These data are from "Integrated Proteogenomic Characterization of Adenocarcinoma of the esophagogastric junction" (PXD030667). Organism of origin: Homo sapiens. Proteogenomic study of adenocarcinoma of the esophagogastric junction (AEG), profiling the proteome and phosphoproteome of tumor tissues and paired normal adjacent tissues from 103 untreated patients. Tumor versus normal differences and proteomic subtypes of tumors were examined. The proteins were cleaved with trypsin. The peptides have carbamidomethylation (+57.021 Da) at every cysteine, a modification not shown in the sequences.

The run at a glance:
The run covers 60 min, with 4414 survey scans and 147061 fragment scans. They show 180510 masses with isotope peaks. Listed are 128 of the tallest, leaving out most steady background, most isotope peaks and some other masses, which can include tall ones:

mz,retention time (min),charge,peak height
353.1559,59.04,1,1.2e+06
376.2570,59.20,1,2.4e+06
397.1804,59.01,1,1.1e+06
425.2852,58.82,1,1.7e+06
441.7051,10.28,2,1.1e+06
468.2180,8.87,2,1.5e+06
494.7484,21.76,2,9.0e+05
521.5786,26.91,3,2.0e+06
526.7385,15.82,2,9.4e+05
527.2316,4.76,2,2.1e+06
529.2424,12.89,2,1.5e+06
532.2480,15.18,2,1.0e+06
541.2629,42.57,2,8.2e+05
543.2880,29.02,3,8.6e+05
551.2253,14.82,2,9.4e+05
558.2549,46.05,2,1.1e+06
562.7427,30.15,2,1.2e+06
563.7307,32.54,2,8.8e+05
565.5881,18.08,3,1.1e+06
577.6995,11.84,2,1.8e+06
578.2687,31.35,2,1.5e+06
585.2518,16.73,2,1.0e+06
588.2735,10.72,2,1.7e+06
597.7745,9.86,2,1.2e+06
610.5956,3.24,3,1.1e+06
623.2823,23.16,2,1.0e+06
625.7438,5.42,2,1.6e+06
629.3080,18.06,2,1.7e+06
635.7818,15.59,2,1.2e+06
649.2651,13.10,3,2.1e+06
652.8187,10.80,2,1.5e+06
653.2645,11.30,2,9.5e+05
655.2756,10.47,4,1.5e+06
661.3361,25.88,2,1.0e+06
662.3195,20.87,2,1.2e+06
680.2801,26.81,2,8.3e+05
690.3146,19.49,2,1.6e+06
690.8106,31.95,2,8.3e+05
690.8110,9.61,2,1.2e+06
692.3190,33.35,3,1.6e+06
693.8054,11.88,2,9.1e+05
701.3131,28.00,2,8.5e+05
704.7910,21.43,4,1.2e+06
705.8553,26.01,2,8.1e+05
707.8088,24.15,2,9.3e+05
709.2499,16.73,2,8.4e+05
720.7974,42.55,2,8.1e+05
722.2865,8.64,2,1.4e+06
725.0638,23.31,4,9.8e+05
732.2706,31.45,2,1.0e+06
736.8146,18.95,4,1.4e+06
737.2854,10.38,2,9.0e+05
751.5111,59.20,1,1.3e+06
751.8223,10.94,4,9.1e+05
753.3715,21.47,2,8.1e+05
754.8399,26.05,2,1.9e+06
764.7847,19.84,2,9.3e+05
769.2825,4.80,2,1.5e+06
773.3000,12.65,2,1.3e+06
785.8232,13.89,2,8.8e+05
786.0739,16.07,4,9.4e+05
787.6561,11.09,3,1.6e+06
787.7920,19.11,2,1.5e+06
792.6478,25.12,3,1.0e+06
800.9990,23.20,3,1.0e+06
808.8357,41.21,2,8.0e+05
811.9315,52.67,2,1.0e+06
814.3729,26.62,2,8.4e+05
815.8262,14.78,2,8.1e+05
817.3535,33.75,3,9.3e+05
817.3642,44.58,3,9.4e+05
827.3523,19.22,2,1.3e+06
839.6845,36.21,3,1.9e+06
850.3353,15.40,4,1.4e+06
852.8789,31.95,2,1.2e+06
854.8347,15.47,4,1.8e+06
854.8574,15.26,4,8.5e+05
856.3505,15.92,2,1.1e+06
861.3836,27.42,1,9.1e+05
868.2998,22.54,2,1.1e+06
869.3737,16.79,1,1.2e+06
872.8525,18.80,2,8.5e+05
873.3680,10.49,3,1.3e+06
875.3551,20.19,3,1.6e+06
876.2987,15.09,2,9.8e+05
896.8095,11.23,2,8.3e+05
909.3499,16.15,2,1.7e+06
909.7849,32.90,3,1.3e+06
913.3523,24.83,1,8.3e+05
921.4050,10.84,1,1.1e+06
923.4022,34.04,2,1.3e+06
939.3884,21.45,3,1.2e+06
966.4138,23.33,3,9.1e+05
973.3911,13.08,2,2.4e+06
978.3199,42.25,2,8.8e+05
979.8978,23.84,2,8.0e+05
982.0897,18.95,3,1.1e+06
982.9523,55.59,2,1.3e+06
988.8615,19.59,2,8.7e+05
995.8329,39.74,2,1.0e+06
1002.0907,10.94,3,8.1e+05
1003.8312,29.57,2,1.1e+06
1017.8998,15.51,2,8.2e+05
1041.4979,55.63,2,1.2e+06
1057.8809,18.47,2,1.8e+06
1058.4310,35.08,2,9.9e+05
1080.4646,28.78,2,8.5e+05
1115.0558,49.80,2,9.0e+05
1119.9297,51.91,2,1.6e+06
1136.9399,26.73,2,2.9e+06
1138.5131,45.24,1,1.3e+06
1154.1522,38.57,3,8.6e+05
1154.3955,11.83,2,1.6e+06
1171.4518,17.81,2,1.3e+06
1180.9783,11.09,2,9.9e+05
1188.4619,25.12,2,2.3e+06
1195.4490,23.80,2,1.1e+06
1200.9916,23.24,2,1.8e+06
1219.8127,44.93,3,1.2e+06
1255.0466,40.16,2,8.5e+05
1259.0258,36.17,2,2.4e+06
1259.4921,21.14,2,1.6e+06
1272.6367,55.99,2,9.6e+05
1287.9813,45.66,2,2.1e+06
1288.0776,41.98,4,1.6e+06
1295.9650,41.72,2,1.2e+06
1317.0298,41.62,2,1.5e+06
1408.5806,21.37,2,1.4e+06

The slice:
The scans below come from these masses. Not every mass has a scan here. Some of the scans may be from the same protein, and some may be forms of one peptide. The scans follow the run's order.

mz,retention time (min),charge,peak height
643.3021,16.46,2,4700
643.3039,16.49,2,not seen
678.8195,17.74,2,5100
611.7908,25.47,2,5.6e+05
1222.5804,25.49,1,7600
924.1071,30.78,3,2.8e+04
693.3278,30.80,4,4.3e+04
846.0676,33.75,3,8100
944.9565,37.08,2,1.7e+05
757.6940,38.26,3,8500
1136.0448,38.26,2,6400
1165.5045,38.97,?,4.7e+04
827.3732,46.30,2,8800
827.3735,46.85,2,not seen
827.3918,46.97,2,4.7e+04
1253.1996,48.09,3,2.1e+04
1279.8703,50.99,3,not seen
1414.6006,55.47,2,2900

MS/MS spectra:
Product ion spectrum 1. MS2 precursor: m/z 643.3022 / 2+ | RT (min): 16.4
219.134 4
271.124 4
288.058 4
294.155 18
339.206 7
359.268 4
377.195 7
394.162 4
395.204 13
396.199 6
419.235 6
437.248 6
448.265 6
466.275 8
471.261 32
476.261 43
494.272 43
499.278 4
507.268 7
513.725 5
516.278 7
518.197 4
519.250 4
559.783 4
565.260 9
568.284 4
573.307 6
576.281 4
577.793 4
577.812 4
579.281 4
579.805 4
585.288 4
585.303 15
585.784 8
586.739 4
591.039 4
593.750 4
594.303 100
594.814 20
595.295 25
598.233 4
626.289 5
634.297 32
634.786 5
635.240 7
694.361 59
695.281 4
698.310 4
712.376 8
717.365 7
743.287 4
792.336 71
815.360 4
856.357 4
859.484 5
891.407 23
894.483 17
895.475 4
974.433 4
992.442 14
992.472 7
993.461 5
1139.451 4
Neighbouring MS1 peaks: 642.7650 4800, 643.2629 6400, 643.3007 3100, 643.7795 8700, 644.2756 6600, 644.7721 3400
Assignment: GVHTVPGS(+79.97)PQAR - very high
Source protein: Tensin-1 (TNS1, Q9HBL0)
Explained peaks:
  294.155 b3
  377.195 b4-18
  395.204 b4
  437.248 VHTV internal
  466.275 a5
  471.261 y4
  476.261 b5-18
  494.272 b5
  507.268 b11-98(2+)
  516.278 y10-98(2+)
  565.260 y10(2+)
  573.307 b6-18
  634.297 prec-18(2+)
  634.786 prec-17(2+)
  694.361 y7-98
  695.281 y6
  717.365 b8-98
  792.336 y7
  815.360 b8
  891.407 y8
  894.483 y9-98
  974.433 y9-18
  992.442 y9

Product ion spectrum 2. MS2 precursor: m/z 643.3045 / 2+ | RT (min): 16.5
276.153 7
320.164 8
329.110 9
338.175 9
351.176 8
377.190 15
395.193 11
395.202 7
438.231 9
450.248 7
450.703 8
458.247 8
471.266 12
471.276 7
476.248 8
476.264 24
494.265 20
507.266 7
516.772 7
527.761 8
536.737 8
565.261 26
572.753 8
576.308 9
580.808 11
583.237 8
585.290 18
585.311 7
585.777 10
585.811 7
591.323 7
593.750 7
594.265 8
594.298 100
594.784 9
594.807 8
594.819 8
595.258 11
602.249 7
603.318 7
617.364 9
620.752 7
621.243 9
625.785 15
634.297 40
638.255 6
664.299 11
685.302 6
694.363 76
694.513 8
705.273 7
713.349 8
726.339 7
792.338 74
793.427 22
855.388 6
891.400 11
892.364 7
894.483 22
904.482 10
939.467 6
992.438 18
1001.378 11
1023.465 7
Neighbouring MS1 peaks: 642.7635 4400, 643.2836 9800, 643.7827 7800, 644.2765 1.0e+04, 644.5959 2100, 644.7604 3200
Same precursor as scan 1 and at about the same time. Recurring here: scan 1's b4, b5, y4, y7, y8, y9 and y10(2+).
Assignment: GVHTVPGS(+79.97)PQAR - very high
Source protein: Tensin-1 (TNS1, Q9HBL0)
Explained peaks:
  377.190 b4-18
  395.202 b4
  471.266 y4
  476.264 b5-18
  494.265 b5
  507.266 b11-98(2+)
  565.261 y10(2+)
  591.323 b6
  621.243 y5-17
  634.297 prec-18(2+)
  638.255 y5
  694.363 y7-98
  792.338 y7
  793.427 y8-98
  891.400 y8
  894.483 y9-98
  992.438 y9

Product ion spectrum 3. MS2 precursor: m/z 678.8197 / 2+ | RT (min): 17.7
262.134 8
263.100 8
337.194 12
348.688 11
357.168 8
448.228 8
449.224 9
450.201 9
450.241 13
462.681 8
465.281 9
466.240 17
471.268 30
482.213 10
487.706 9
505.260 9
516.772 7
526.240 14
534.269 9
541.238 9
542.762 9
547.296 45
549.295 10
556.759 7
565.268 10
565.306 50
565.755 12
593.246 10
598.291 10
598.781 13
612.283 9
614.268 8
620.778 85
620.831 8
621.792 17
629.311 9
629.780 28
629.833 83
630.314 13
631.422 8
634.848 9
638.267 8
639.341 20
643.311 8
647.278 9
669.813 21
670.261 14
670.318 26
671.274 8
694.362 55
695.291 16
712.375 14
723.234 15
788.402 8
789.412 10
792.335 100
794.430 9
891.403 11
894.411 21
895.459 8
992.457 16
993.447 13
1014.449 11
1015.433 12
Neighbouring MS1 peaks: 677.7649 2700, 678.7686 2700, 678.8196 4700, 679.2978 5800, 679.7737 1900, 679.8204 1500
Compared with scan 2, this peptide measures about 71.03 Da heavier. Recurring here: that scan's y4, y5, y7, y8, y9 and y10(2+). Shifted by that mass: scan 2's b4 to 466.240 (b5 here), b5 to 565.306 (b6 here).
Assignment: AGVHTVPGS(+79.97)PQAR - very high
Source protein: Tensin-1 (TNS1, Q9HBL0)
Explained peaks:
  448.228 b5-18
  466.240 b5
  471.268 y4
  547.296 b6-18
  565.268 y10(2+)
  565.306 b6
  629.833 prec-98(2+)
  638.267 y5
  643.311 y12(2+)
  669.813 prec-18(2+)
  670.318 prec-17(2+)
  694.362 y7-98
  695.291 y6
  788.402 b9-98
  792.335 y7
  891.403 y8
  992.457 y9

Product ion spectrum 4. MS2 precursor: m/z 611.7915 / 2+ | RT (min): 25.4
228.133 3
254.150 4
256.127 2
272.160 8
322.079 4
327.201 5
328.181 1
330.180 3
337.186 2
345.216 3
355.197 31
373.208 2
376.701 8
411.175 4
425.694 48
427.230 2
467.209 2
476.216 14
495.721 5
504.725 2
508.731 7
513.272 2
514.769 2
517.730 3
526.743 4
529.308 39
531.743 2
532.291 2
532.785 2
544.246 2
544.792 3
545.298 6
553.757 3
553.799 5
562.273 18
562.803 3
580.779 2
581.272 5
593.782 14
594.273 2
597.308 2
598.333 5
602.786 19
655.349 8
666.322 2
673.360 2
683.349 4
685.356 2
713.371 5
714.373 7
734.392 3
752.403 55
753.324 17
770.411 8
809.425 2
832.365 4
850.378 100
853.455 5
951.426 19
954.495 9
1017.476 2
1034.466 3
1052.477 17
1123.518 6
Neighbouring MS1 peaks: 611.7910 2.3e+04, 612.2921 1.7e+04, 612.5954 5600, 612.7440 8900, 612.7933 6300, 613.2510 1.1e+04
Assignment: VATTPGS(+79.97)PSLGR - very high
Source protein: Tensin-1 (TNS1, Q9HBL0)
Explained peaks:
  254.150 b3-18
  256.127 TPG internal
  272.160 b3
  322.079 PGS(+79.97) internal
  328.181 y7-98(2+)
  355.197 b4-18
  373.208 b4
  376.701 y8-98(2+)
  425.694 y8(2+)
  427.230 y9-98(2+)
  467.209 y9-18(2+)
  476.216 y9(2+)
  513.272 y11-98(2+)
  517.730 y10-18(2+)
  526.743 y10(2+)
  529.308 y5
  562.803 prec-98(2+)
  598.333 y6-98
  602.786 prec-18(2+)
  655.349 y7-98
  752.403 y8-98
  753.324 y7
  832.365 y8-18
  850.378 y8
  853.455 y9-98
  951.426 y9
  954.495 y10-98
  1034.466 y10-18
  1052.477 y10
  1123.518 y11

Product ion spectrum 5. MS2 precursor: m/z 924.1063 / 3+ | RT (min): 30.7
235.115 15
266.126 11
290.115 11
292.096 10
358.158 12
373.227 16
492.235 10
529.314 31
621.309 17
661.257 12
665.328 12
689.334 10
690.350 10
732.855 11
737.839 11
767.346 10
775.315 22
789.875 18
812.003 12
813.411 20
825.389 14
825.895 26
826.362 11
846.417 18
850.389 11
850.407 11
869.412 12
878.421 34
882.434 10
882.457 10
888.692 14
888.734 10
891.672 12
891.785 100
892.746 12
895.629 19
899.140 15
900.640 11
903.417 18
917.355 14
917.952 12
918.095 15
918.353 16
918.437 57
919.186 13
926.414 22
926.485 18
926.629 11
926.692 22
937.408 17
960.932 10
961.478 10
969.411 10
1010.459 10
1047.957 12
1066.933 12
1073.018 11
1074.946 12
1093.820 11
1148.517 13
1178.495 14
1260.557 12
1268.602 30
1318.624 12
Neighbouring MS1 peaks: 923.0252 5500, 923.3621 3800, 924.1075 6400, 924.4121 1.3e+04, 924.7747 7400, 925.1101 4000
Assignment: HPGAHQGNLASGLHSNAIASPGS(+79.97)PSLGR - moderate or HPGAHQGNLASGLHSNAIAS(+79.97)PGSPSLGR - very low
Source protein: Tensin-1 (TNS1, Q9HBL0)
Explained peaks, taking the likeliest candidate:
  235.115 b2
  492.235 b10(2+)
  529.314 y5
  689.334 b14(2+)
  732.855 b15(2+)
  789.875 b16(2+)
  825.389 b17(2+)
  825.895 b17(2+) M+1
  850.389 y8
  878.421 y27(3+)
  918.095 prec-18(3+)
  918.437 prec-17(3+)
  937.408 y9
  1268.602 y26(2+)

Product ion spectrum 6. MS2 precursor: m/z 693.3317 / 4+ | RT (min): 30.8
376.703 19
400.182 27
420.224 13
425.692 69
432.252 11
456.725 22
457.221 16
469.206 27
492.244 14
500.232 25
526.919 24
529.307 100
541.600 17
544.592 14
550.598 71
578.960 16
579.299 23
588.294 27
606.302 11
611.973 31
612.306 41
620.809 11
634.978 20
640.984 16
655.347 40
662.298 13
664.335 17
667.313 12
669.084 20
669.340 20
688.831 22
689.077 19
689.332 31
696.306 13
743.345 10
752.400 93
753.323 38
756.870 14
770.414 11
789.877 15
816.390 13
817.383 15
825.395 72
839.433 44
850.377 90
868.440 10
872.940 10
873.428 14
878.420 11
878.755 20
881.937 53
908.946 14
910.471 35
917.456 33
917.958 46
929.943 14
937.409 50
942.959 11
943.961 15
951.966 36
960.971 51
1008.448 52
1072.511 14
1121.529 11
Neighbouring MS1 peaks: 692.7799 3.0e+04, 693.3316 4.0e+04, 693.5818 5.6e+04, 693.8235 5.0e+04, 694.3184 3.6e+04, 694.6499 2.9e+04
Assignment: HPGAHQGNLASGLHSNAIASPGS(+79.97)PSLGR - very high
Source protein: Tensin-1 (TNS1, Q9HBL0)
Explained peaks:
  376.703 y8-98(2+)
  400.182 b8(2+)
  420.224 y9-98(2+)
  425.692 y8(2+)
  432.252 y4
  456.725 b9(2+)
  469.206 y9(2+)
  492.244 b10(2+)
  500.232 b5
  526.919 b16(3+)
  529.307 y5
  550.598 b17(3+)
  588.294 b18(3+)
  611.973 b19(3+)
  612.306 b19(3+) M+1
  620.809 b13(2+)
  640.984 b20(3+)
  655.347 y7-98
  688.831 prec-18(4+)
  689.077 prec-17(4+)
  689.332 prec-17(4+) M+1
  696.306 y6
  752.400 y8-98
  753.323 y7
  789.877 b16(2+)
  816.390 b17-18(2+)
  825.395 b17(2+)
  839.433 y9-98
  850.377 y8
  872.940 b18-18(2+)
  873.428 b18-17(2+)
  878.420 y27(3+)
  878.755 y27(3+) M+1
  881.937 b18(2+)
  908.946 b19-17(2+)
  910.471 y10-98
  917.456 b19(2+)
  917.958 b19(2+) M+1
  929.943 y19(2+)
  937.409 y9
  951.966 b20-18(2+)
  960.971 b20(2+)
  1008.448 y10
  1072.511 b23-98(2+)
  1121.529 y11

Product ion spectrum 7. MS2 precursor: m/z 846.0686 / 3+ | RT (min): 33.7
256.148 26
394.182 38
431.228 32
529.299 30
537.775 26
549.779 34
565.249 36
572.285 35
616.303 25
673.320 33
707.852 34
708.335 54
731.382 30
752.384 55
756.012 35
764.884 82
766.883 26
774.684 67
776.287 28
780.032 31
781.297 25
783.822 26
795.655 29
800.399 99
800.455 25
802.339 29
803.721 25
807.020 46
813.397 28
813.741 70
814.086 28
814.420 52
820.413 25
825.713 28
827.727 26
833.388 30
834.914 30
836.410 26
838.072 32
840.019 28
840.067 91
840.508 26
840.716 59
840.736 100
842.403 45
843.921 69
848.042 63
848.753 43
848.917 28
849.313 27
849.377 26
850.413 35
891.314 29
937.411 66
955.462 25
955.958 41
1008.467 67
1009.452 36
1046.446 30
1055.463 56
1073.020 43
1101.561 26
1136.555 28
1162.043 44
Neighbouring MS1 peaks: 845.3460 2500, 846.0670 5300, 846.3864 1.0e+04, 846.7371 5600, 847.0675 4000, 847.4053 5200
Compared with scan 6, the neutral mass is about 234.11 Da lighter. Recurring here: scan 6's y5, y9 and y10. Moved by the same mass, divided by the ion's charge: that scan's b17(2+) to 708.335 (b15(2+) here), b18(2+) to 764.884 (b16(2+) here), b19(2+) to 800.399 (b17(2+) here), b20(2+) to 843.921 (b18(2+) here).
Assignment: GAHQGNLASGLHSNAIASPGS(+79.97)PSLGR - moderate or GAHQGNLASGLHSNAIAS(+79.97)PGSPSLGR - very low
Source protein: Tensin-1 (TNS1, Q9HBL0)
Explained peaks, taking the likeliest candidate:
  256.148 y5-18(2+)
  394.182 b4
  529.299 y5
  565.249 b6
  572.285 b12(2+)
  708.335 b15(2+)
  764.884 b16(2+)
  800.399 b17(2+)
  813.397 y16-18(2+)
  834.914 b18-18(2+)
  836.410 b9
  840.067 prec-18(3+)
  842.403 y17-17(2+)
  843.921 b18(2+)
  937.411 y9
  955.462 b21-98(2+)
  955.958 b21-98(2+) M+1
  1008.467 y10

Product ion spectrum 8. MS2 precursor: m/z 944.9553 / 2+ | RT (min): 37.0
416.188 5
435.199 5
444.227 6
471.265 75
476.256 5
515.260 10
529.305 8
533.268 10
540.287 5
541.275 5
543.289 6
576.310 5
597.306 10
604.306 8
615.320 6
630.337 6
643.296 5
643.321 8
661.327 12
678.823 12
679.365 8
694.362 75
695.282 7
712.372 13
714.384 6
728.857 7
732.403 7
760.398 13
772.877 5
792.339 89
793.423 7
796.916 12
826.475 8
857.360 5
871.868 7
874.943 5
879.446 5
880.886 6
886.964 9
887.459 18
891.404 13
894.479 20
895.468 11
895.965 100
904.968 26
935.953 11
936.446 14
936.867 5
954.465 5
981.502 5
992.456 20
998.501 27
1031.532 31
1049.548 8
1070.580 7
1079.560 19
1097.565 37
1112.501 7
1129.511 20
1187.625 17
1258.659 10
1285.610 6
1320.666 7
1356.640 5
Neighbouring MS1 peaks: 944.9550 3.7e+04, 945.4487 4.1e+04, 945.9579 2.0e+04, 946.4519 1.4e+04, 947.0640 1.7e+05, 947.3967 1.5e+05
Compared with scan 3, this peptide measures about 532.27 Da heavier. Shared peaks include scan 3's y4, y6, y7, y8, y9 and y12(2+). Shifted by that mass: scan 3's b5 to 998.501 (b10 here), b6 to 1097.565 (b11 here).
Assignment: AQFSVAGVHTVPGS(+79.97)PQAR - very high
Source protein: Tensin-1 (TNS1, Q9HBL0)
Explained peaks:
  416.188 b4-18
  471.265 y4
  515.260 b5-18
  533.268 b5
  540.287 y5-98
  576.310 a6
  597.306 y6-98
  604.306 b6
  643.296 y12(2+)
  643.321 b7-18
  661.327 b7
  678.823 y13(2+)
  679.365 y14-98(2+)
  694.362 y7-98
  695.282 y6
  732.403 a8
  760.398 b8
  792.339 y7
  793.423 y8-98
  879.446 b9-18
  891.404 y8
  894.479 y9-98
  895.965 prec-98(2+)
  935.953 prec-18(2+)
  936.446 prec-17(2+)
  992.456 y9
  998.501 b10
  1031.532 y10-98
  1079.560 b11-18
  1097.565 b11
  1112.501 y10-17
  1129.511 y10
  1187.625 y12-98
  1258.659 y13-98
  1285.610 y12
  1320.666 b14-98
  1356.640 y13

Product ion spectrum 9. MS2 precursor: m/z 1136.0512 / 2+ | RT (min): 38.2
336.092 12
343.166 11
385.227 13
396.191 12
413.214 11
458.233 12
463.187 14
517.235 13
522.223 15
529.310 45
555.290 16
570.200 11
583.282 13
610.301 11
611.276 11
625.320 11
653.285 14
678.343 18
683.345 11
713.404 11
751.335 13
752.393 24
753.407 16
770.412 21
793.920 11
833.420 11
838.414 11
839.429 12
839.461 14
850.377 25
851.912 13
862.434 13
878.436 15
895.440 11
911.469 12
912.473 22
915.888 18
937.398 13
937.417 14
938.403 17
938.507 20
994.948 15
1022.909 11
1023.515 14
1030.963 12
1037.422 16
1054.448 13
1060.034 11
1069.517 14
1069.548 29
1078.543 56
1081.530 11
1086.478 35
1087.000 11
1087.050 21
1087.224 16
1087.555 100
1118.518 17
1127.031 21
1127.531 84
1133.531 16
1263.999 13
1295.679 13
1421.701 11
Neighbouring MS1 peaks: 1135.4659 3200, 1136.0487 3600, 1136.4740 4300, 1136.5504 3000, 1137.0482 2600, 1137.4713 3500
Against scan 6, this peptide measures about 499.21 Da lighter. Recurring here: that scan's y5, y8 and y9.
Assignment: QGNLASGLHSNAIASPGS(+79.97)PSLGR - low
Source protein: Tensin-1 (TNS1, Q9HBL0), if the peptide is right
Explained peaks:
  396.191 b4-17
  413.214 b4
  529.310 y5
  610.301 b7-18
  611.276 b7-17
  752.393 y8-98
  839.429 y9-98
  850.377 y8
  878.436 b9
  937.417 y9
  1087.050 prec-98(2+)
  1127.031 prec-18(2+)
  1127.531 prec-17(2+)
  1133.531 b12-17
  1295.679 y14-98
  1421.701 b15

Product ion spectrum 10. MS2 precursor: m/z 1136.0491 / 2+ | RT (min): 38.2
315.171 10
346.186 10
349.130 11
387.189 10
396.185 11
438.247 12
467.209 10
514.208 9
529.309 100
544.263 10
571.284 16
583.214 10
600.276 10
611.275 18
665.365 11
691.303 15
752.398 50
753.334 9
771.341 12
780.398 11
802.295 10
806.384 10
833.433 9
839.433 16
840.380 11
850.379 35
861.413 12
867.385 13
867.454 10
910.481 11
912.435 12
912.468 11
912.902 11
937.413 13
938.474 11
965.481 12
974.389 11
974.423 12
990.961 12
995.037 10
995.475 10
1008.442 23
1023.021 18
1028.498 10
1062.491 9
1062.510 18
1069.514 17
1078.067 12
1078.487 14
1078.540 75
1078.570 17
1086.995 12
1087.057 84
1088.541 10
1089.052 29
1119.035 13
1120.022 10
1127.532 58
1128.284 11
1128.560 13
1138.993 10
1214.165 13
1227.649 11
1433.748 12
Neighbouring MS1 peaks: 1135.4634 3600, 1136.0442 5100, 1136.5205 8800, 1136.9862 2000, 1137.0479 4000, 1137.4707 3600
Compared with scan 6, the neutral mass is about 499.21 Da lighter. Shared peaks include that scan's y5, y7, y8, y9 and y10.
Assignment: QGNLASGLHSNAIASPGS(+79.97)PSLGR - high
Source protein: Tensin-1 (TNS1, Q9HBL0)
Explained peaks:
  396.185 b4-17
  529.309 y5
  571.284 b6
  611.275 b7-17
  752.398 y8-98
  753.334 y7
  839.433 y9-98
  850.379 y8
  910.481 y10-98
  937.413 y9
  965.481 b10
  1008.442 y10
  1023.021 y22-98(2+)
  1062.491 b11-17
  1087.057 prec-98(2+)
  1127.532 prec-17(2+)

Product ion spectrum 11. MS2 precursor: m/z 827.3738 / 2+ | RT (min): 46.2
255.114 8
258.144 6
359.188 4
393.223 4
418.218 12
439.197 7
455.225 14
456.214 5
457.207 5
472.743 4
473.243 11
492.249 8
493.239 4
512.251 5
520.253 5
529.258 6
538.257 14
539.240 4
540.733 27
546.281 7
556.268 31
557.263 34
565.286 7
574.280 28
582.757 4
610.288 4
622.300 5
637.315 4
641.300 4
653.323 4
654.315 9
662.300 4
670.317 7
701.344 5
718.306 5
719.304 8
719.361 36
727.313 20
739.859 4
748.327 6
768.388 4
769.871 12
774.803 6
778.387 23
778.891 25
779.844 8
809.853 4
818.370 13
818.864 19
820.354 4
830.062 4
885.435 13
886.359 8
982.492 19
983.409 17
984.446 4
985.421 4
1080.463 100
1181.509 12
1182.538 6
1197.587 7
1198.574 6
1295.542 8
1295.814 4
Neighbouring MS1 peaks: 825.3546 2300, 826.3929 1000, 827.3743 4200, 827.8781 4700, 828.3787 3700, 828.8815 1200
Assignment: TVGTNTPPS(+79.97)PGFGWR - very high
Source protein: Tensin-1 (TNS1, Q9HBL0)
Explained peaks:
  258.144 b3
  359.188 b4
  418.218 y3
  455.225 b5-18
  540.733 y9(2+)
  556.268 b6-18
  565.286 y4
  574.280 b6
  622.300 y5
  653.323 b7-18
  654.315 b7-17
  718.306 y13-18(2+)
  719.361 y6
  727.313 y13(2+)
  768.388 b8
  778.387 prec-98(2+)
  778.891 prec-98(2+) M+1
  818.370 prec-18(2+)
  818.864 prec-17(2+)
  885.435 y8-98
  886.359 y7
  982.492 y9-98
  983.409 y8
  1080.463 y9
  1181.509 y10
  1197.587 y11-98
  1295.542 y11

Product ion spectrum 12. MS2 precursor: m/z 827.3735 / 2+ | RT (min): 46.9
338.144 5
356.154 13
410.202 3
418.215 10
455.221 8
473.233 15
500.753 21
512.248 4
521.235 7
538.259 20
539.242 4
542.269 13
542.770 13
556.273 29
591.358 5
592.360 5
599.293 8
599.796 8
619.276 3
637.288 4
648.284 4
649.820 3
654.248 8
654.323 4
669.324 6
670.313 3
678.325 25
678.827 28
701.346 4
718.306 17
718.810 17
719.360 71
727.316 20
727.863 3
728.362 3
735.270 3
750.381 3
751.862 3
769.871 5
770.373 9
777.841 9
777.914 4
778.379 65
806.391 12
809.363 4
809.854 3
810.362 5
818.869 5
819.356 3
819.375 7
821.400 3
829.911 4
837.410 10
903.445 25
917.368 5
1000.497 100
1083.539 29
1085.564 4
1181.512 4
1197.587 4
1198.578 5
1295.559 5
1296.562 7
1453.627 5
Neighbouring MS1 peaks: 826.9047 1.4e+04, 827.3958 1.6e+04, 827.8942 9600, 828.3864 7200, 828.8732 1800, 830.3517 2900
The same precursor as scan 11. A modification may sit on another residue here, which would move the fragments between the two sites. The peaks in common include scan 11's y3, y6, y10, y11 and y13(2+).
Assignment: TVGTNT(+79.97)PPSPGFGWR - very high
Source protein: Tensin-1 (TNS1, Q9HBL0)
Explained peaks:
  418.215 y3
  455.221 b5-18
  473.233 b5
  500.753 y9(2+)
  542.269 y10-98(2+)
  542.770 y10-98(2+) M+1
  556.273 b6-98
  599.293 y11-98(2+)
  599.796 y11-98(2+) M+1
  648.284 y11(2+)
  649.820 y12-98(2+)
  654.248 b6
  678.325 y13-98(2+)
  678.827 y13-98(2+) M+1
  718.306 y13-18(2+)
  718.810 y13-18(2+) M+1
  719.360 y6
  727.316 y13(2+)
  727.863 y14-98(2+)
  728.362 y14-98(2+) M+1
  750.381 b8-98
  778.379 prec-98(2+)
  806.391 y7
  837.410 b9-98
  903.445 y8
  917.368 b9-18
  1000.497 y9
  1083.539 y10-98
  1181.512 y10
  1197.587 y11-98
  1295.559 y11
  1296.562 y11 M+1
  1453.627 y13

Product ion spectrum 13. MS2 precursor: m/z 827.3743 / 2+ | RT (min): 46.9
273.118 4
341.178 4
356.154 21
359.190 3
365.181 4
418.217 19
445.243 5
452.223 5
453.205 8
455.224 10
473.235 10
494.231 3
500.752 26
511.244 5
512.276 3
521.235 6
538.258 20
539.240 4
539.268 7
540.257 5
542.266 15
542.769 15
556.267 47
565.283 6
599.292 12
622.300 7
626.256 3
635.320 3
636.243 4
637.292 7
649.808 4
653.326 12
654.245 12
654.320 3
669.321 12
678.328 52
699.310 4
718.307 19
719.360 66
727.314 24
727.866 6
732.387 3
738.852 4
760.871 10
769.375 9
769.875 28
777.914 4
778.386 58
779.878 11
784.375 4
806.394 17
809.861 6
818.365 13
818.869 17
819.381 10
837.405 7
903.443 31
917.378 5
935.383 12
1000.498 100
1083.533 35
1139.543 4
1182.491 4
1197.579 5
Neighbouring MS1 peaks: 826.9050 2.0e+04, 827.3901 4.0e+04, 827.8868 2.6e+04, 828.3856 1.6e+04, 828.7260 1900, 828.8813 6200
Same precursor as scan 11. A modification may sit on another residue here, which would move the fragments between the two sites. The peaks in common include that scan's b4, y3, y4, y5, y6 and y13(2+).
Assignment: TVGTNT(+79.97)PPSPGFGWR - very high
Source protein: Tensin-1 (TNS1, Q9HBL0)
Explained peaks:
  273.118 GTN internal
  341.178 b4-18
  359.190 b4
  418.217 y3
  452.223 y8(2+)
  455.224 b5-18
  473.235 b5
  500.752 y9(2+)
  542.266 y10-98(2+)
  542.769 y10-98(2+) M+1
  556.267 b6-98
  565.283 y4
  599.292 y11-98(2+)
  622.300 y5
  626.256 a6
  636.243 b6-18
  649.808 y12-98(2+)
  653.326 b7-98
  654.245 b6
  678.328 y13-98(2+)
  718.307 y13-18(2+)
  719.360 y6
  727.314 y13(2+)
  727.866 y14-98(2+)
  778.386 prec-98(2+)
  806.394 y7
  818.365 prec-18(2+)
  818.869 prec-17(2+)
  837.405 b9-98
  903.443 y8
  917.378 b9-18
  935.383 b9
  1000.498 y9
  1083.533 y10-98
  1197.579 y11-98

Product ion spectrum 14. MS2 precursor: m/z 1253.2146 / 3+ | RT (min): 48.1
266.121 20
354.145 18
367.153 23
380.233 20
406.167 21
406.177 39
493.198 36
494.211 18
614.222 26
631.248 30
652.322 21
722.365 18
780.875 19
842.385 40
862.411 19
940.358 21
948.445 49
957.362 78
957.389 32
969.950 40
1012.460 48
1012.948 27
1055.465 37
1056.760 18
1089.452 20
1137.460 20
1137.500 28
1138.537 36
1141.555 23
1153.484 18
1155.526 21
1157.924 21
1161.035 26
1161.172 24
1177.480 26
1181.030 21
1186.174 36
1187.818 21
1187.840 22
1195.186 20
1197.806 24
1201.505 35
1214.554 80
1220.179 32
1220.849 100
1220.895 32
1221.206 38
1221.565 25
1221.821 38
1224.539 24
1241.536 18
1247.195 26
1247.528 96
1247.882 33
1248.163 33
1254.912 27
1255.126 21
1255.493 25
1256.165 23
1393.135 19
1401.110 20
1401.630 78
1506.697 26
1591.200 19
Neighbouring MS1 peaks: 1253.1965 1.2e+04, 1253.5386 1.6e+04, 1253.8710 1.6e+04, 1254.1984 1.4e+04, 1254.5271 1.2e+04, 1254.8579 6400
Assignment: NYQSSS(+79.97)PLPTVGSSYSSPDYSLQHFSSSPESQAR - low or NYQSS(+79.97)SPLPTVGSSYSSPDYSLQHFSSSPESQAR - very low or NY(+79.97)QSSSPLPTVGSSYSSPDYSLQHFSSSPESQAR - very low
Source protein: Tensin-1 (TNS1, Q9HBL0), if the peptide is right
Explained peaks, taking the likeliest candidate:
  406.177 b3
  493.198 b4
  780.875 y14(2+)
  862.411 y15(2+)
  940.358 b8-17
  948.445 y9
  957.362 b8
  1055.465 y19(2+)
  1137.460 b10-18
  1214.554 y11-18
  1247.195 prec-18(3+)
  1247.528 prec-17(3+)
  1401.110 y26(2+)

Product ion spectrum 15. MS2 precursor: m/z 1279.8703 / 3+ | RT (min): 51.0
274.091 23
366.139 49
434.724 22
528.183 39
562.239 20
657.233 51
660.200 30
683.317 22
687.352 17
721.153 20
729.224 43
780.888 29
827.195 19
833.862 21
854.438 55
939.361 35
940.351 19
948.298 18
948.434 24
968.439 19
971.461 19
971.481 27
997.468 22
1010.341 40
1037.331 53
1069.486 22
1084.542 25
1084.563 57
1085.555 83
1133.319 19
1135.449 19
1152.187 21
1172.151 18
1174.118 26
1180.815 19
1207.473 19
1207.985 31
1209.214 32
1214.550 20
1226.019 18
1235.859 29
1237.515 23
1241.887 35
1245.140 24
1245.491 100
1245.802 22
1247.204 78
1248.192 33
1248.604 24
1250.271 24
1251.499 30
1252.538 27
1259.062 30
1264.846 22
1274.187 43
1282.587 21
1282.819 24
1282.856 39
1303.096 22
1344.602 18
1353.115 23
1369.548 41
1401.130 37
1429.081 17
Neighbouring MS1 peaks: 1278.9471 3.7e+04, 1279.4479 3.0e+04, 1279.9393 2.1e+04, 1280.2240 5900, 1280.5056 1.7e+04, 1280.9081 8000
Assignment: NYQS(+79.97)SS(+79.97)PLPTVGSSYSSPDYSLQHFSSSPESQAR - very low or NY(+79.97)QSSS(+79.97)PLPTVGSSYSSPDYSLQHFSSSPESQAR - very low or NYQSS(+79.97)S(+79.97)PLPTVGSSYSSPDYSLQHFSSSPESQAR - very low or NYQS(+79.97)S(+79.97)SPLPTVGSSYSSPDYSLQHFSSSPESQAR - very low
Source protein: Tensin-1 (TNS1, Q9HBL0), if the peptide is right
Explained peaks, taking the likeliest candidate:
  660.200 b5
  729.224 b6-98
  827.195 b6
  939.361 b8-98
  948.434 y9
  968.439 y17(2+)
  1037.331 b8
  1214.550 y11-18
  1247.204 prec-98(3+)
  1252.538 y23(2+)
  1274.187 prec-17(3+)
  1401.130 y26(2+)

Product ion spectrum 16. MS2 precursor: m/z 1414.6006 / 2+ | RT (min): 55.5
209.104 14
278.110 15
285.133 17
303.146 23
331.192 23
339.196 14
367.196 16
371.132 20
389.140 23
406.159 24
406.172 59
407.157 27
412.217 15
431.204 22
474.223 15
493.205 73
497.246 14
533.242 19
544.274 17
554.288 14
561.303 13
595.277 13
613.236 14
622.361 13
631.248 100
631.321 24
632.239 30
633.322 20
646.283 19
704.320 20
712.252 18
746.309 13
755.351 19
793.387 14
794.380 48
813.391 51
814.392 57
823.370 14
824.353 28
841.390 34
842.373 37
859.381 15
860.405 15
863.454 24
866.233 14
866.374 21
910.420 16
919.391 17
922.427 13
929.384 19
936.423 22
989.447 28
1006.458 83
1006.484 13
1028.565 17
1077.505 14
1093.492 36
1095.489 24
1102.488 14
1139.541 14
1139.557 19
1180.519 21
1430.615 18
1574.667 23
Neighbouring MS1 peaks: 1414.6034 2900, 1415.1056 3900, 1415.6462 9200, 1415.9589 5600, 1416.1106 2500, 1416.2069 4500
Assignment: NYQSSS(+79.97)PLPTVGSSYSSPDYSLQHF - high or NYQSS(+79.97)SPLPTVGSSYSSPDYSLQHF - very low
Source protein: Tensin-1 (TNS1, Q9HBL0)
Explained peaks, taking the likeliest candidate:
  278.110 b2
  285.133 y2-18
  303.146 y2
  389.140 b3-17
  406.172 b3
  431.204 y3
  493.205 b4
  631.321 y5
  704.320 PDYSLQ internal
  746.309 b7-98
  794.380 y6
  859.381 b8-98
  936.423 y17(2+)
  989.447 y8-17
  1006.458 y8
  1093.492 y9
  1180.519 y10
  1430.615 y12
  1574.667 y14

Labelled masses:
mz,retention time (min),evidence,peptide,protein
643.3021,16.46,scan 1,GVHTVPGS(+79.97)PQAR,TNS1
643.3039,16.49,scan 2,GVHTVPGS(+79.97)PQAR,TNS1
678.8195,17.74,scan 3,AGVHTVPGS(+79.97)PQAR,TNS1
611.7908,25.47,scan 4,VATTPGS(+79.97)PSLGR,TNS1
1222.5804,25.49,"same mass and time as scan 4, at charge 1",VATTPGS(+79.97)PSLGR,TNS1
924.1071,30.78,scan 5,HPGAHQGNLASGLHSNAIASPGS(+79.97)PSLGR (site uncertain),TNS1
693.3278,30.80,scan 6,HPGAHQGNLASGLHSNAIASPGS(+79.97)PSLGR,TNS1
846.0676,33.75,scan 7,GAHQGNLASGLHSNAIASPGS(+79.97)PSLGR (site uncertain),TNS1
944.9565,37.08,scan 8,AQFSVAGVHTVPGS(+79.97)PQAR,TNS1
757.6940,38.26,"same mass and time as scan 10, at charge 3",QGNLASGLHSNAIASPGS(+79.97)PSLGR,TNS1
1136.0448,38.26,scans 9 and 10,QGNLASGLHSNAIASPGS(+79.97)PSLGR,TNS1
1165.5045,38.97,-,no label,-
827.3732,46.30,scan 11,TVGTNTPPS(+79.97)PGFGWR,TNS1
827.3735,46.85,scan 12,TVGTNT(+79.97)PPSPGFGWR,TNS1
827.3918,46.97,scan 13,TVGTNT(+79.97)PPSPGFGWR,TNS1
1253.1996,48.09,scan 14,NYQSSS(+79.97)PLPTVGSSYSSPDYSLQHFSSSPESQAR (only a guess),"TNS1, if the peptide is right"
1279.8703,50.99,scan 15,NYQS(+79.97)SS(+79.97)PLPTVGSSYSSPDYSLQHFSSSPESQAR (only a guess),"TNS1, if the peptide is right"
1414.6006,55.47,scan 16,NYQSSS(+79.97)PLPTVGSSYSSPDYSLQHF (site uncertain),TNS1

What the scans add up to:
- Scans 1, 2, 3, 4, 5, 6, 7, 8, 10, 11, 12, 13 and 16: 9 peptides of Tensin-1 (TNS1, Q9HBL0). These scans cover residues 1234-1258, 1268-1285, 1288-1302 and 1367-1406 of its 1839 residues. Scans 9, 14 and 15 may belong here too.